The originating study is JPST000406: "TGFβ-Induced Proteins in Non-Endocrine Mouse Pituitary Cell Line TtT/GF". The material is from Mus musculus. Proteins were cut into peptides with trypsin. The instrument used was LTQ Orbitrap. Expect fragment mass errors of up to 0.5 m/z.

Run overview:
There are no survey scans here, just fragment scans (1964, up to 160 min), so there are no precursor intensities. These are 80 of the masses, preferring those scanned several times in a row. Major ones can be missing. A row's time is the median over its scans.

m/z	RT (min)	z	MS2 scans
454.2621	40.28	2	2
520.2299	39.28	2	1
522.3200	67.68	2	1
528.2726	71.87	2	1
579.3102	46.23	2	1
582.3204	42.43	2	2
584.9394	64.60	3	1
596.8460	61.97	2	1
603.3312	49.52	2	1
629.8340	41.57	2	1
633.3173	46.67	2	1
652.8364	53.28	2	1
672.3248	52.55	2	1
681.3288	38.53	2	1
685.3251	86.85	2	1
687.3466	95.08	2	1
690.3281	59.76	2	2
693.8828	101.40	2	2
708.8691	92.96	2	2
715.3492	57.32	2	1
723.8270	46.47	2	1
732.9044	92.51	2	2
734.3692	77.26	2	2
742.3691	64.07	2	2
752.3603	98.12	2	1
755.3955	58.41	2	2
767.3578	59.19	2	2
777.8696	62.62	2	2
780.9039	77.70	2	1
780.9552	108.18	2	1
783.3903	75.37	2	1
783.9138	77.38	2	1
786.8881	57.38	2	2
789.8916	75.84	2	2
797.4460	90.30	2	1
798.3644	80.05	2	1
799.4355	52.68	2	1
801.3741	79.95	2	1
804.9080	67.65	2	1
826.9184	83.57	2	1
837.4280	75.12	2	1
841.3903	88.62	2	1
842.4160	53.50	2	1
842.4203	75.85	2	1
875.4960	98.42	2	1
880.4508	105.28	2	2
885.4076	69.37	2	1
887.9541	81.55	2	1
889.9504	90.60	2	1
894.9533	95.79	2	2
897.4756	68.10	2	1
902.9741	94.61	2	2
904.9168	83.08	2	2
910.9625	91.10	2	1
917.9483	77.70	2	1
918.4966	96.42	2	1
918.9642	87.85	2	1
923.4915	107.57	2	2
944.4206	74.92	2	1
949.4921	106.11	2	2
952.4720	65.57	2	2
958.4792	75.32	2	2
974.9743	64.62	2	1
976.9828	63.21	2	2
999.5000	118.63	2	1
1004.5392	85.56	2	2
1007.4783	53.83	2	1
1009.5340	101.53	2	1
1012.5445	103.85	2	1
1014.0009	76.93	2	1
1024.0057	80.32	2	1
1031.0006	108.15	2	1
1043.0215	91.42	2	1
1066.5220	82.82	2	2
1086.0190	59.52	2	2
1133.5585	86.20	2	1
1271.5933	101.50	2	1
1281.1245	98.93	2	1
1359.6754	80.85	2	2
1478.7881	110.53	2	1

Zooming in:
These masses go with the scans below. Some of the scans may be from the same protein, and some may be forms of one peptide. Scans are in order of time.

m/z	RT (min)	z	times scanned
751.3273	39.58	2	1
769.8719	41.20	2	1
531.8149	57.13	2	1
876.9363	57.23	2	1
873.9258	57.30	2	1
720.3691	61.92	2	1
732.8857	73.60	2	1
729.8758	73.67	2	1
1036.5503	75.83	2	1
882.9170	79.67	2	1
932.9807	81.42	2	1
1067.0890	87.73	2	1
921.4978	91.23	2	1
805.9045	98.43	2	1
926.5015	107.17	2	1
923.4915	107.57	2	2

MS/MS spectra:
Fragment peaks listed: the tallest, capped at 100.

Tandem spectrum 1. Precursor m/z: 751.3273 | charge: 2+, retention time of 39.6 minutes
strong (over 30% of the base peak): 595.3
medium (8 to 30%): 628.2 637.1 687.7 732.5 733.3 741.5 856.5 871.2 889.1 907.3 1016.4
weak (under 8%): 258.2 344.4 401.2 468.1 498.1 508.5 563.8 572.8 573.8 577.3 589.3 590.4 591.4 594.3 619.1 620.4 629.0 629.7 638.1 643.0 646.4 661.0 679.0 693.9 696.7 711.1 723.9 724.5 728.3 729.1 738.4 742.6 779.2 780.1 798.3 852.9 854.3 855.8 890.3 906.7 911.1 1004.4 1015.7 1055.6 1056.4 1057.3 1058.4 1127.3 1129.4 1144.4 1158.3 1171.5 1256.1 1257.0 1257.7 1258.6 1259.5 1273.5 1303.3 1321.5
Peak identities: [(401.2, "y_3"), (498.1, "y_4"), (595.3, "y_5"), (856.5, "y_7"), (1016.4, "y_8"), (1144.4, "y_9"), (572.8, "y_9^2"), (637.1, "y_10^2"), (907.3, "b_7"), (1004.4, "b_8"), (1321.5, "b_11"), (563.8, "y_9-H2O^2"), (468.1, "b_4-H2O"), (628.2, "b_5-H2O")]
Potential peptides:
1) EVEQC(cam)TC(cam)PPGYR(+6) | 99%
From: Basement membrane-specific heparan sulfate proteoglycan core protein (Hspg2, E9PZ16)

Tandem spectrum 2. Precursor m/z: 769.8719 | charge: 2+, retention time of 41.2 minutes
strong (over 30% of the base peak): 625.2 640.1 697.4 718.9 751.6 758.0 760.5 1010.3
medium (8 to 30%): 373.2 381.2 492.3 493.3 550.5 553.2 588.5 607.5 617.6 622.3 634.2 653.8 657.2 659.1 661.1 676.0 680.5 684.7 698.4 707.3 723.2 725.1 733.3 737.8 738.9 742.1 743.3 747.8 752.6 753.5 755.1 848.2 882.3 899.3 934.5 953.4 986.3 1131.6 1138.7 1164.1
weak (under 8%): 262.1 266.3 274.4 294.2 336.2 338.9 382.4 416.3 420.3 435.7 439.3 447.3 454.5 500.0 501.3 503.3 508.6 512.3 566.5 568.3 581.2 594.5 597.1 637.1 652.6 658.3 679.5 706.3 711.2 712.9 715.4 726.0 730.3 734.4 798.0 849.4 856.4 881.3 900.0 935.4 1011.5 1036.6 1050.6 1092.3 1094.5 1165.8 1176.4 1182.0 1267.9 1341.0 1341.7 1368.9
Peak identities: [(553.2, "y_4"), (640.1, "y_5"), (882.3, "y_7"), (953.4, "y_8"), (1010.3, "y_9"), (634.2, "y_11^2"), (684.7, "y_12^2"), (657.2, "b_7"), (899.3, "b_9"), (986.3, "b_10"), (622.3, "y_5-H2O"), (625.2, "y_11-H2O^2"), (568.3, "b_6-H2O"), (881.3, "b_9-H2O"), (760.5, "precursor-H2O^2"), (658.3, "b_7 isotope")]
Potential peptides:
1) AVTEQGAELSNEER(+6) | 99%
From: 14-3-3 protein theta (Ywhaq, P68254)

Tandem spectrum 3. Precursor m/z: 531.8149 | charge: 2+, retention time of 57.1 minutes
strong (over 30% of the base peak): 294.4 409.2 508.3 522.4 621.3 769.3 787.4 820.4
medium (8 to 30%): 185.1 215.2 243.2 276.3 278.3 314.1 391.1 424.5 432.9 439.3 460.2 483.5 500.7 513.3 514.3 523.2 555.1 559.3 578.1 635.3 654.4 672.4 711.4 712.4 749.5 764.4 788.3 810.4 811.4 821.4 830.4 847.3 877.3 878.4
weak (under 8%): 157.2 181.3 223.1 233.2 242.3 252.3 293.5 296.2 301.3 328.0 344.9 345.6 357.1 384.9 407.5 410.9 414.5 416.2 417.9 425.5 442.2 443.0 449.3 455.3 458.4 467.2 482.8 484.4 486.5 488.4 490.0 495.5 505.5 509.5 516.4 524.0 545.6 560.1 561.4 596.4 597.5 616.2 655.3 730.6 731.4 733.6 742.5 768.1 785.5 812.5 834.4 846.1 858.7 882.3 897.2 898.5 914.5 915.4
Peak identities: [(294.4, "y_2"), (409.2, "y_3"), (508.3, "y_4"), (621.3, "y_5"), (749.5, "y_6"), (820.4, "y_7"), (243.2, "b_2"), (314.1, "b_3"), (442.2, "b_4"), (555.1, "b_5"), (654.4, "b_6"), (769.3, "b_7"), (276.3, "y_2-H2O"), (731.4, "y_6-H2O"), (296.2, "b_3-H2O"), (215.2, "a_2"), (522.4, "precursor-H2O^2"), (509.5, "y_4 isotope"), (655.3, "b_6 isotope"), (821.4, "y_7 isotope")]
Potential peptides:
1) LEAQLVDLR(+6) | 99%
From: Golgi-associated PDZ and coiled-coil motif-containing protein (Gopc, Q8BH60)

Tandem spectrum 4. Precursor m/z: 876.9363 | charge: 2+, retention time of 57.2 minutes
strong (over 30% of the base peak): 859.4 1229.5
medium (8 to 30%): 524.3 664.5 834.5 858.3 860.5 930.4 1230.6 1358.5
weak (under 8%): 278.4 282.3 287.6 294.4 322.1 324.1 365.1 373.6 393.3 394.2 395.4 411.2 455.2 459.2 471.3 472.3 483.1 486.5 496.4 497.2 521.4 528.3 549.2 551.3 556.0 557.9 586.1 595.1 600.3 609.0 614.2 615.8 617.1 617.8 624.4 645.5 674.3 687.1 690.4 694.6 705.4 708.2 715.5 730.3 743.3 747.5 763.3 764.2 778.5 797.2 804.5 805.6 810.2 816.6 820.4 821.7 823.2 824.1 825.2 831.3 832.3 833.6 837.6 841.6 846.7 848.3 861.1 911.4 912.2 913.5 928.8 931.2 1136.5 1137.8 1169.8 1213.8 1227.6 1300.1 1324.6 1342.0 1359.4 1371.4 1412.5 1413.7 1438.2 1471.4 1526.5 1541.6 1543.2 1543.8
Peak identities: [(930.4, "y_7"), (1229.5, "y_10"), (1358.5, "y_11"), (282.3, "b_3"), (524.3, "b_5"), (1136.5, "b_11"), (324.1, "y_2-NH3"), (600.3, "y_4-NH3"), (690.4, "b_7-H2O"), (496.4, "a_5"), (931.2, "y_7 isotope"), (1230.6, "y_10 isotope"), (1359.4, "y_11 isotope")]
Potential peptides:
1) LPAIEPSDQGQYLC(cam)R(+6) | 99%
From: Basement membrane-specific heparan sulfate proteoglycan core protein (Hspg2, E9PZ16)

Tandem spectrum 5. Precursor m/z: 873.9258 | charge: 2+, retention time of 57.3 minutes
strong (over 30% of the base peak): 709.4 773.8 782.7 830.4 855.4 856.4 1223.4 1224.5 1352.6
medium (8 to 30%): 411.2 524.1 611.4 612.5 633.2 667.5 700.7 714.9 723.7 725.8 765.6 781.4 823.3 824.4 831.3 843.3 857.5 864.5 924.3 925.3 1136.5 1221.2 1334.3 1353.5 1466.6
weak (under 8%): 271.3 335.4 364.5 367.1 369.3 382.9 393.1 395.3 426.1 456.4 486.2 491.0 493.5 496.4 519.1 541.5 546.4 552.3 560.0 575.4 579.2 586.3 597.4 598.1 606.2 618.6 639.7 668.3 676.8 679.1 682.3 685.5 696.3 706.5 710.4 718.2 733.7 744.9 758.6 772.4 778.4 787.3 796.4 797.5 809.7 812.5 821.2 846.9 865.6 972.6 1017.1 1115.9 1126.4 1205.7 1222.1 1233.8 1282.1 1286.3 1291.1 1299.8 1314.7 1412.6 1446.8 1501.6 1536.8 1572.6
Relative to scan 4, this peptide measures about 6.02 Da lighter. Recurring here: scan 4's b_5 and b_11. Moved by the same mass: that scan's y_7 to 924.3, y_10 to 1223.4, y_11 to 1352.6.
Peak identities: [(611.4, "y_4"), (796.4, "y_6"), (924.3, "y_7"), (1126.4, "y_9"), (1223.4, "y_10"), (612.5, "y_10^2"), (1352.6, "y_11"), (395.3, "b_4"), (524.1, "b_5"), (823.3, "b_8"), (1136.5, "b_11"), (1412.6, "b_13"), (1572.6, "b_14"), (367.1, "a_4"), (925.3, "y_7 isotope"), (1224.5, "y_10 isotope"), (1353.5, "y_11 isotope")]
Potential peptides:
1) LPAIEPSDQGQYLC(cam)R | 99%
From: Basement membrane-specific heparan sulfate proteoglycan core protein (Hspg2, E9PZ16)

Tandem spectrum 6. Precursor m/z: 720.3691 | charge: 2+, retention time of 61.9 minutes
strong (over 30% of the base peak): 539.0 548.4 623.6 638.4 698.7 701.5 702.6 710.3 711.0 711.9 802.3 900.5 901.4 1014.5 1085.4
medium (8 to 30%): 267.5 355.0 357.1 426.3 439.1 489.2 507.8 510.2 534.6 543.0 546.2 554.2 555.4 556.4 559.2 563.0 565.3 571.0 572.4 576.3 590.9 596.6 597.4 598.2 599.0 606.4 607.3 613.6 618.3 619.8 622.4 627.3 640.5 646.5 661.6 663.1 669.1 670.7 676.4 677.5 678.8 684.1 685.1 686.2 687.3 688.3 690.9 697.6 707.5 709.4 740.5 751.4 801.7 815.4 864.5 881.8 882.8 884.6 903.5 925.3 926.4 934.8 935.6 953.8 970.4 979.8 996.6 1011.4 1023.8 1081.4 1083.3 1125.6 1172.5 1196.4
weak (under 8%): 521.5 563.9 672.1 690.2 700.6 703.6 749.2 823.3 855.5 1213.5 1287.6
Peak identities: [(559.2, "y_4"), (687.3, "y_5"), (802.3, "y_6"), (901.4, "y_7"), (1014.5, "y_8"), (507.8, "y_8^2"), (1085.4, "y_9"), (1213.5, "y_10"), (607.3, "y_10^2"), (426.3, "b_4"), (638.4, "b_6"), (1172.5, "b_10"), (1287.6, "b_11"), (711.0, "precursor-H2O^2")]
Potential peptides:
1) LLQAIVDQC(cam)MDK(+6) | 99%
From: Serine palmitoyltransferase 1 (Sptlc1, O35704)

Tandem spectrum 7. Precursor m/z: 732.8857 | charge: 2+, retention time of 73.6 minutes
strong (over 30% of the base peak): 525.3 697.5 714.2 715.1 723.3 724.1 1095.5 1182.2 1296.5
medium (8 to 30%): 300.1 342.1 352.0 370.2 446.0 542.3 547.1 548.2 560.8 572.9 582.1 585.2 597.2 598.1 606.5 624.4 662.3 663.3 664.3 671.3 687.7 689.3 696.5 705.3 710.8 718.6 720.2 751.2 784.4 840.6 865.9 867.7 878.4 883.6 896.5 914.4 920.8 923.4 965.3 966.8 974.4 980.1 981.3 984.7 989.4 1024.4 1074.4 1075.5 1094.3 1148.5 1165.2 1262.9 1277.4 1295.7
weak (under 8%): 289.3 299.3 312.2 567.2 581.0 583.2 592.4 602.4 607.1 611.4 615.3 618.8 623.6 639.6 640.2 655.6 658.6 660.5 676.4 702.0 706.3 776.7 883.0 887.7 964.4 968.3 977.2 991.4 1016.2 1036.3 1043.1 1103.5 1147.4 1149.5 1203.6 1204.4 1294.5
Peak identities: [(300.1, "y_2"), (542.3, "y_4"), (671.3, "y_5"), (784.4, "y_6"), (883.6, "y_7"), (1095.5, "y_9"), (548.2, "y_9^2"), (1182.2, "y_10"), (1296.5, "y_11"), (697.5, "y_12^2"), (370.2, "b_4"), (582.1, "b_6"), (923.4, "b_9"), (1036.3, "b_10"), (352.0, "b_4-H2O"), (663.3, "b_7-H2O"), (1147.4, "b_11-H2O"), (1148.5, "b_11-NH3"), (1294.5, "b_12-H2O"), (342.1, "a_4"), (583.2, "b_6 isotope"), (1149.5, "b_11-NH3 isotope")]
Potential peptides:
1) APNSPDVLEIEFK(+6) | 99%
From: Argininosuccinate synthase (Ass1, P16460)

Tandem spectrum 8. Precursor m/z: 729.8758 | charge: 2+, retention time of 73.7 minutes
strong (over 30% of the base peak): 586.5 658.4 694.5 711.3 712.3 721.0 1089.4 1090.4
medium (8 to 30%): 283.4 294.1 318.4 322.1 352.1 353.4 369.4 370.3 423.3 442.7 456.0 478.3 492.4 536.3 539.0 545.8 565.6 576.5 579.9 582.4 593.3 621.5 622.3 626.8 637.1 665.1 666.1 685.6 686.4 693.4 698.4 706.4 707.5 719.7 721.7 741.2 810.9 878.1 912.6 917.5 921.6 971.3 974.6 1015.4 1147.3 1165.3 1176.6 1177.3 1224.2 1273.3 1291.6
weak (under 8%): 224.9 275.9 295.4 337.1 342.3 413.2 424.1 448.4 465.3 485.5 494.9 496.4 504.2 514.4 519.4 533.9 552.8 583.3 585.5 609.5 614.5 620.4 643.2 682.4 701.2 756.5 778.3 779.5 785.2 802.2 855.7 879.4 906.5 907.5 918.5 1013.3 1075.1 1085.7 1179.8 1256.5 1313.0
Against scan 7, this peptide measures about 6.02 Da lighter. Shared peaks include scan 7's b_4 and b_6. Moved by the same mass: that scan's y_2 to 294.1, y_4 to 536.3, y_5 to 665.1, y_6 to 778.3, y_9 to 1089.4.
Peak identities: [(294.1, "y_2"), (423.3, "y_3"), (536.3, "y_4"), (665.1, "y_5"), (778.3, "y_6"), (1089.4, "y_9"), (1176.6, "y_10"), (694.5, "y_12^2"), (370.3, "b_4"), (582.4, "b_6"), (519.4, "y_4-NH3"), (974.6, "y_8-H2O"), (352.1, "b_4-H2O"), (906.5, "b_9-NH3"), (342.3, "a_4"), (721.0, "precursor-H2O^2"), (666.1, "y_5 isotope"), (1090.4, "y_9 isotope")]
Potential peptides:
1) APNSPDVLEIEFK | 99%
From: Argininosuccinate synthase (Ass1, P16460)

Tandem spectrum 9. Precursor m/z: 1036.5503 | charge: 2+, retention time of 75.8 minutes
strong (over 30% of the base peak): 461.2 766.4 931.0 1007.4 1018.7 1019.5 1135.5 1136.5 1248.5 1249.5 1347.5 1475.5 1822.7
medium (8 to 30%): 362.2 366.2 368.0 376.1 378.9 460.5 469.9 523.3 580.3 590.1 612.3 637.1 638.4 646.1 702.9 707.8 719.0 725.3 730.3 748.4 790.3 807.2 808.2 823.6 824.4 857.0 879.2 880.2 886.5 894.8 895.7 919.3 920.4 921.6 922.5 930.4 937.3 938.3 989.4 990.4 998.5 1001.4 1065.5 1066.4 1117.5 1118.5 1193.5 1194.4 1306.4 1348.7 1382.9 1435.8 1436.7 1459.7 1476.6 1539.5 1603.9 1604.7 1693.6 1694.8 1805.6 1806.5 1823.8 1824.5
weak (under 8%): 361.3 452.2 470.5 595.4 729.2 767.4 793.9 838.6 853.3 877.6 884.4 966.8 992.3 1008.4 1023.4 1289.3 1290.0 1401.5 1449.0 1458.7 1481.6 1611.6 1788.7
Peak identities: [(378.9, "y_3"), (637.1, "y_5"), (766.4, "y_6"), (879.2, "y_7"), (1007.4, "y_8"), (1135.5, "y_9"), (1248.5, "y_10"), (1347.5, "y_11"), (1475.5, "y_12"), (1788.7, "y_15"), (894.8, "y_15^2"), (931.0, "y_16^2"), (725.3, "b_7"), (824.4, "b_8"), (937.3, "b_9"), (1065.5, "b_10"), (1193.5, "b_11"), (1435.8, "b_13"), (1693.6, "b_15"), (1822.7, "b_16"), (989.4, "y_8-H2O"), (1117.5, "y_9-H2O"), (1458.7, "y_12-NH3"), (729.2, "y_12-H2O^2"), (452.2, "b_5-NH3"), (580.3, "b_6-NH3"), (807.2, "b_8-NH3"), (919.3, "b_9-H2O"), (920.4, "b_9-NH3"), (767.4, "y_6 isotope"), (808.2, "b_8-NH3 isotope"), (880.2, "y_7 isotope"), (938.3, "b_9 isotope"), (1008.4, "y_8 isotope"), (1136.5, "y_9 isotope"), (1194.4, "b_11 isotope"), (1249.5, "y_10 isotope"), (1348.7, "y_11 isotope"), (1436.7, "b_13 isotope"), (1476.6, "y_12 isotope"), (1694.8, "b_15 isotope"), (1823.8, "b_16 isotope")]
Potential peptides:
1) LVAGQQQVLQQLEEEEPK(+6) | 99%
From: 1-phosphatidylinositol 4,5-bisphosphate phosphodiesterase beta-3 (Plcb3, P51432)

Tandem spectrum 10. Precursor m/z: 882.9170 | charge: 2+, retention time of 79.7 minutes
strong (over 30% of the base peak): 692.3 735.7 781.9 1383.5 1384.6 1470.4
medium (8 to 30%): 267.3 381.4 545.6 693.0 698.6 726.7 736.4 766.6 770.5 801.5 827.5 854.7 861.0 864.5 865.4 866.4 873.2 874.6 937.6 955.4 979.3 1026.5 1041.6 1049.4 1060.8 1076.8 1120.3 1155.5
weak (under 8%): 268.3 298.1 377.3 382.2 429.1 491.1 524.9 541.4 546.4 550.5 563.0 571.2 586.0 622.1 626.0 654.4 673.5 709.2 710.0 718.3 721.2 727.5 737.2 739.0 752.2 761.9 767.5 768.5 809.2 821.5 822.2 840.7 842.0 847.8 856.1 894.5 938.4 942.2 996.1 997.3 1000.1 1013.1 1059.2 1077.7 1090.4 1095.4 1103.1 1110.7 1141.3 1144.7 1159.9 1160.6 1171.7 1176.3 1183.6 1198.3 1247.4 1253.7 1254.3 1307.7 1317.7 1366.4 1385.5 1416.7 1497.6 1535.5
Peak identities: [(381.4, "y_3"), (698.6, "y_6"), (827.5, "y_7"), (955.4, "y_8"), (1026.5, "y_9"), (1155.5, "y_10"), (1383.5, "y_12"), (692.3, "y_12^2"), (1470.4, "y_13"), (735.7, "y_13^2"), (801.5, "y_14^2"), (1497.6, "b_13"), (937.6, "y_8-H2O"), (721.2, "b_6-H2O"), (1049.4, "b_9-H2O"), (1254.3, "b_11-NH3")]
Potential peptides:
1) YMSPMEAQEFGILDK(+6) | 99%
From: ATP-dependent Clp protease proteolytic subunit, mitochondrial (Clpp, O88696)

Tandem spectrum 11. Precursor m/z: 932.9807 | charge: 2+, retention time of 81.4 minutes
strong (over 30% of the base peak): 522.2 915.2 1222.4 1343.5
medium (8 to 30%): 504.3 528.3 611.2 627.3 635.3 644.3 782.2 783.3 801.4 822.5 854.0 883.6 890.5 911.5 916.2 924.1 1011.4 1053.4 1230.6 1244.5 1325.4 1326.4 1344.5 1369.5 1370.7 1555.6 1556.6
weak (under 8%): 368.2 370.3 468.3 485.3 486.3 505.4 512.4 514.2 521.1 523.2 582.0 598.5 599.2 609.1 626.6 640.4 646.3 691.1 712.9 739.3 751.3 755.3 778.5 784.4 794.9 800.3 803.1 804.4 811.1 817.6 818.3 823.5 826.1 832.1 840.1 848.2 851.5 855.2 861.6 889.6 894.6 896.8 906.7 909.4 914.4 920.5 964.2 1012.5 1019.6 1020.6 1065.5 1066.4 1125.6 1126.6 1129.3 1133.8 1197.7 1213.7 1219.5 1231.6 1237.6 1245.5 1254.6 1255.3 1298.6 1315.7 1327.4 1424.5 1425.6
Peak identities: [(368.2, "y_3"), (522.2, "y_5"), (635.3, "y_6"), (782.2, "y_7"), (1011.4, "y_9"), (1126.6, "y_10"), (1254.6, "y_11"), (1369.5, "y_12"), (1555.6, "y_13"), (883.6, "y_15^2"), (611.2, "b_5"), (739.3, "b_6"), (854.0, "b_7"), (1230.6, "b_10"), (1343.5, "b_11"), (504.3, "y_5-H2O"), (1237.6, "y_11-NH3"), (1065.5, "b_9-H2O"), (1325.4, "b_11-H2O"), (1326.4, "b_11-NH3"), (468.3, "a_4"), (924.1, "precursor-H2O^2"), (505.4, "y_5-H2O isotope"), (523.2, "y_5 isotope"), (783.3, "y_7 isotope"), (855.2, "b_7 isotope"), (1012.5, "y_9 isotope"), (1231.6, "b_10 isotope"), (1327.4, "b_11-NH3 isotope"), (1344.5, "b_11 isotope"), (1556.6, "y_13 isotope")]
Potential peptides:
1) VPIWDQDTQFLPGSQK(+6) | 99%
From: WD repeat-containing protein 74 (Wdr74, Q8VCG3)

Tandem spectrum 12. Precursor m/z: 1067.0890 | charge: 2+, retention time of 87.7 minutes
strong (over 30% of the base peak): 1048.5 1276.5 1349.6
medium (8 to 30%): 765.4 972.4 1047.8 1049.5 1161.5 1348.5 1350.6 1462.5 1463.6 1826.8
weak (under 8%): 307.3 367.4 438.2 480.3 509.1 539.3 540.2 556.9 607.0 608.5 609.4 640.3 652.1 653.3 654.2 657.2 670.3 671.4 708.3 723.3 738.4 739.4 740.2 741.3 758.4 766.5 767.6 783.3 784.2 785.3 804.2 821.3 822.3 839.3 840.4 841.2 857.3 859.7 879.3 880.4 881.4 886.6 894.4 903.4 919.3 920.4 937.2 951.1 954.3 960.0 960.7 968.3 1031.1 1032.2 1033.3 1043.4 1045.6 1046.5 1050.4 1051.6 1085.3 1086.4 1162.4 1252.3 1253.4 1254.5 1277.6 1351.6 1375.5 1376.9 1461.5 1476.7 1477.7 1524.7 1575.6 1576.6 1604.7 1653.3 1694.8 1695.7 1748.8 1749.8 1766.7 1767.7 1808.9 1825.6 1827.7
Peak identities: [(708.3, "y_6"), (822.3, "y_7"), (1048.5, "y_9"), (1161.5, "y_10"), (1276.5, "y_11"), (1375.5, "y_12"), (1476.7, "y_13"), (960.0, "y_17^2"), (758.4, "b_7"), (857.3, "b_8"), (972.4, "b_9"), (1085.3, "b_10"), (1524.7, "b_14"), (1766.7, "b_16"), (740.2, "b_7-H2O"), (741.3, "b_7-NH3"), (839.3, "b_8-H2O"), (954.3, "b_9-H2O"), (1748.8, "b_16-H2O"), (1049.5, "y_9 isotope"), (1086.4, "b_10 isotope"), (1162.4, "y_10 isotope"), (1277.6, "y_11 isotope"), (1477.7, "y_13 isotope"), (1767.7, "b_16 isotope")]
Potential peptides:
1) TILSNQTVDIPENVEITLK(+6) | 99%
From: Large ribosomal subunit protein uL6 (Rpl9, P51410)

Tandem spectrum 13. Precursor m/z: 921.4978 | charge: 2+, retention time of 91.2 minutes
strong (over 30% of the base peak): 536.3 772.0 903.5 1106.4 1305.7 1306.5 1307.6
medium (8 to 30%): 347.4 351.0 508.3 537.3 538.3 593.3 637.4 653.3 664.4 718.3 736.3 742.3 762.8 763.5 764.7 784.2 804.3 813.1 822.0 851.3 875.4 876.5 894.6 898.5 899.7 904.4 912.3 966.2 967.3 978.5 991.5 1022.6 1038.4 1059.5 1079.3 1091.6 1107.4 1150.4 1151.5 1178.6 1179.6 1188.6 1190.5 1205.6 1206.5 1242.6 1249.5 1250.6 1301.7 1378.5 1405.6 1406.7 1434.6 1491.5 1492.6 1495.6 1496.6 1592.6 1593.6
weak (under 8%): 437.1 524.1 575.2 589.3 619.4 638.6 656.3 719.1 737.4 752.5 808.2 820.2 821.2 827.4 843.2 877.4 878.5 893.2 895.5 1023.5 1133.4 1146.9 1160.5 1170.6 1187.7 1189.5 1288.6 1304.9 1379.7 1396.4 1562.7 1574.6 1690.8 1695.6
Peak identities: [(351.0, "y_3"), (593.3, "y_5"), (664.4, "y_6"), (763.5, "y_7"), (876.5, "y_8"), (991.5, "y_9"), (1106.4, "y_10"), (1205.6, "y_11"), (1306.5, "y_12"), (1405.6, "y_13"), (772.0, "y_14^2"), (437.1, "b_4"), (536.3, "b_5"), (637.4, "b_6"), (736.3, "b_7"), (851.3, "b_8"), (966.2, "b_9"), (1079.3, "b_10"), (1178.6, "b_11"), (1249.5, "b_12"), (1378.5, "b_13"), (1491.5, "b_14"), (1592.6, "b_15"), (575.2, "y_5-H2O"), (1187.7, "y_11-H2O"), (1188.6, "y_11-NH3"), (1288.6, "y_12-H2O"), (827.4, "y_15-H2O^2"), (619.4, "b_6-H2O"), (718.3, "b_7-H2O"), (1160.5, "b_11-H2O"), (1574.6, "b_15-H2O"), (508.3, "a_5"), (912.3, "precursor-H2O^2"), (537.3, "b_5 isotope"), (638.6, "b_6 isotope"), (719.1, "b_7-H2O isotope"), (737.4, "b_7 isotope"), (877.4, "y_8 isotope"), (967.3, "b_9 isotope"), (1107.4, "y_10 isotope"), (1179.6, "b_11 isotope"), (1189.5, "y_11-NH3 isotope"), (1206.5, "y_11 isotope"), (1250.6, "b_12 isotope"), (1307.6, "y_12 isotope"), (1406.7, "y_13 isotope"), (1492.6, "b_14 isotope"), (1593.6, "b_15 isotope")]
Potential peptides:
1) GLEHVTVDDLVAEITPK(+6) | 99%
From: Transcription and mRNA export factor ENY2 (Eny2, Q9JIX0)

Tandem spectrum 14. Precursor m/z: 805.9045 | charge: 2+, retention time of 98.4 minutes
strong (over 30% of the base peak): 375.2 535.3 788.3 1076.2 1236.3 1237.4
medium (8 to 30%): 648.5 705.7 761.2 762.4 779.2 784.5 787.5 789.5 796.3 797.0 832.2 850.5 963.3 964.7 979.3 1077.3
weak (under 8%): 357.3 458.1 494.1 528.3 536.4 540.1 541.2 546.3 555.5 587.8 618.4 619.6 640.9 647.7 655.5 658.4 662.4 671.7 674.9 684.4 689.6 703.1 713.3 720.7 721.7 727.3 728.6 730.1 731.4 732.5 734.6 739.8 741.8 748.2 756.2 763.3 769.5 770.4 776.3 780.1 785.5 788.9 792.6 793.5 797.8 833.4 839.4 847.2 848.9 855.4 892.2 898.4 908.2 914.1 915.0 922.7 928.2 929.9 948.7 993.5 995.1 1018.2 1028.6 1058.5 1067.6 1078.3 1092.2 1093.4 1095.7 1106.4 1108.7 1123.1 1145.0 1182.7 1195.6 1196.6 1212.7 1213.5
Peak identities: [(375.2, "y_3"), (535.3, "y_4"), (648.5, "y_5"), (779.2, "y_6"), (850.5, "y_7"), (979.3, "y_8"), (761.2, "b_6"), (832.2, "b_7"), (963.3, "b_8"), (1076.2, "b_9"), (1236.3, "b_10"), (1058.5, "b_9-H2O"), (797.0, "precursor-H2O^2"), (536.4, "y_4 isotope"), (762.4, "b_6 isotope"), (780.1, "y_6 isotope"), (1077.3, "b_9 isotope"), (1237.4, "b_10 isotope")]
Potential peptides:
1) IEEFLEAMLC(cam)PPR(+6) | 99%
From: Chloride intracellular channel protein 1 (Clic1, Q9Z1Q5)

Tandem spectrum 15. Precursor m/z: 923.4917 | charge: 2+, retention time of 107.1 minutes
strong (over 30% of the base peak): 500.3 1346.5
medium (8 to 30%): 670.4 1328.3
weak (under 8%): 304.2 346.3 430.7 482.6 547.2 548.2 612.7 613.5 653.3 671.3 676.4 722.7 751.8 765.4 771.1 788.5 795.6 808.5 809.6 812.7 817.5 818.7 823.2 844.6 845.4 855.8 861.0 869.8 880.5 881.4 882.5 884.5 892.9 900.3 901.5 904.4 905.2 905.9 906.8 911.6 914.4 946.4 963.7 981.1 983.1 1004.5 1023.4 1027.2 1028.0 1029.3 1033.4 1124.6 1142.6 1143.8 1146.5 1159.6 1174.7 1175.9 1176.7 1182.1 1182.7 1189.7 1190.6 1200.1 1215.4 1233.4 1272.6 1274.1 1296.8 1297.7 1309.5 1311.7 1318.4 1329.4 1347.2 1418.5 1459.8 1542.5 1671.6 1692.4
Peak identities: [(304.2, "y_2"), (500.3, "y_4"), (613.5, "y_5"), (670.4, "y_6"), (817.5, "y_7"), (946.4, "y_8"), (900.3, "b_8"), (1029.3, "b_9"), (1176.7, "b_10"), (1233.4, "b_11"), (1346.5, "b_12"), (1542.5, "b_14"), (1671.6, "b_15"), (1215.4, "b_11-H2O"), (1328.3, "b_12-H2O"), (818.7, "y_7 isotope"), (1329.4, "b_12-H2O isotope")]
Potential peptides:
1) MALELLTQEFGIPVER | 99%
From: Alanine--tRNA ligase, cytoplasmic (Aars1, Q8BGQ7)

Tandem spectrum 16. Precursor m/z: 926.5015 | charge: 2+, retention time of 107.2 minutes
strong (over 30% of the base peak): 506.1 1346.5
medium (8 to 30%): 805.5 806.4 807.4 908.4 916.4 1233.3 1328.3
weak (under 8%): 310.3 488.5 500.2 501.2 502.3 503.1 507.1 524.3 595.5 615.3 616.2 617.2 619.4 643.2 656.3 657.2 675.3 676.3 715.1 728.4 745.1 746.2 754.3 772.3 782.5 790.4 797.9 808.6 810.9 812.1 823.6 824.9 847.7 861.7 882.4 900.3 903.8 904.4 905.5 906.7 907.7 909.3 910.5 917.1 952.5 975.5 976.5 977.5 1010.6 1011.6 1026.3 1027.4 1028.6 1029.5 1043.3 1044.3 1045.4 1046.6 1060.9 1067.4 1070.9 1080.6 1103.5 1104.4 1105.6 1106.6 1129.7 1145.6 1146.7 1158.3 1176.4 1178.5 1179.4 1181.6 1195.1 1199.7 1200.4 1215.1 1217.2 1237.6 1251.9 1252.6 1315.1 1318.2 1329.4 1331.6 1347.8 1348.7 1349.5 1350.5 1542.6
Compared with scan 15, the neutral mass is about 6.02 Da heavier. Recurring here: scan 15's b_8, b_9, b_10, b_11, b_12 and b_14. Shifted by that mass: scan 15's y_4 to 506.1, y_5 to 619.4, y_6 to 676.3, y_8 to 952.5.
Peak identities: [(506.1, "y_4"), (619.4, "y_5"), (676.3, "y_6"), (952.5, "y_8"), (1080.6, "y_9"), (1181.6, "y_10"), (900.3, "b_8"), (1029.5, "b_9"), (1176.4, "b_10"), (1233.3, "b_11"), (1346.5, "b_12"), (1542.6, "b_14"), (805.5, "y_7-H2O"), (806.4, "y_7-NH3"), (882.4, "b_8-H2O"), (1158.3, "b_10-H2O"), (1328.3, "b_12-H2O"), (507.1, "y_4 isotope"), (807.4, "y_7-NH3 isotope"), (1329.4, "b_12-H2O isotope")]
Potential peptides:
1) MALELLTQEFGIPVER(+6) | 99%
From: Alanine--tRNA ligase, cytoplasmic (Aars1, Q8BGQ7)

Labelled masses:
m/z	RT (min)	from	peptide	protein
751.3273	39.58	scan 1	EVEQC(cam)TC(cam)PPGYR(+6)	Hspg2
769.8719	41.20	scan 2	AVTEQGAELSNEER(+6)	Ywhaq
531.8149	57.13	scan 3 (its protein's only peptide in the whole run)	LEAQLVDLR(+6)	Gopc (rests on one peptide)
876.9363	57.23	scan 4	LPAIEPSDQGQYLC(cam)R(+6)	Hspg2
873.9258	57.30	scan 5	LPAIEPSDQGQYLC(cam)R	Hspg2
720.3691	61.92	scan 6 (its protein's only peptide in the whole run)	LLQAIVDQC(cam)MDK(+6)	Sptlc1 (rests on one peptide)
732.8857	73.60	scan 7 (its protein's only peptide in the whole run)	APNSPDVLEIEFK(+6)	Ass1 (rests on one peptide)
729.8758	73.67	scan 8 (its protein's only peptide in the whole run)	APNSPDVLEIEFK	Ass1 (rests on one peptide)
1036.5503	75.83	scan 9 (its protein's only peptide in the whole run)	LVAGQQQVLQQLEEEEPK(+6)	Plcb3 (rests on one peptide)
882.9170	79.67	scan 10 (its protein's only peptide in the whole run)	YMSPMEAQEFGILDK(+6)	Clpp (rests on one peptide)
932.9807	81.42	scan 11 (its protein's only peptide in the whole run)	VPIWDQDTQFLPGSQK(+6)	Wdr74 (rests on one peptide)
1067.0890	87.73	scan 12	TILSNQTVDIPENVEITLK(+6)	Rpl9
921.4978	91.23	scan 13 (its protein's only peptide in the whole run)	GLEHVTVDDLVAEITPK(+6)	Eny2 (rests on one peptide)
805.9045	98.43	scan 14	IEEFLEAMLC(cam)PPR(+6)	Clic1
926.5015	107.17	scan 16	MALELLTQEFGIPVER(+6)	Aars1
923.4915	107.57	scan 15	MALELLTQEFGIPVER	Aars1

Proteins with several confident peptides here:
- Scans 1, 4 and 5: 2 peptides of Basement membrane-specific heparan sulfate proteoglycan core protein (Hspg2, E9PZ16). These scans cover residues 1122-1133 and 1919-1933 of its 4383 residues.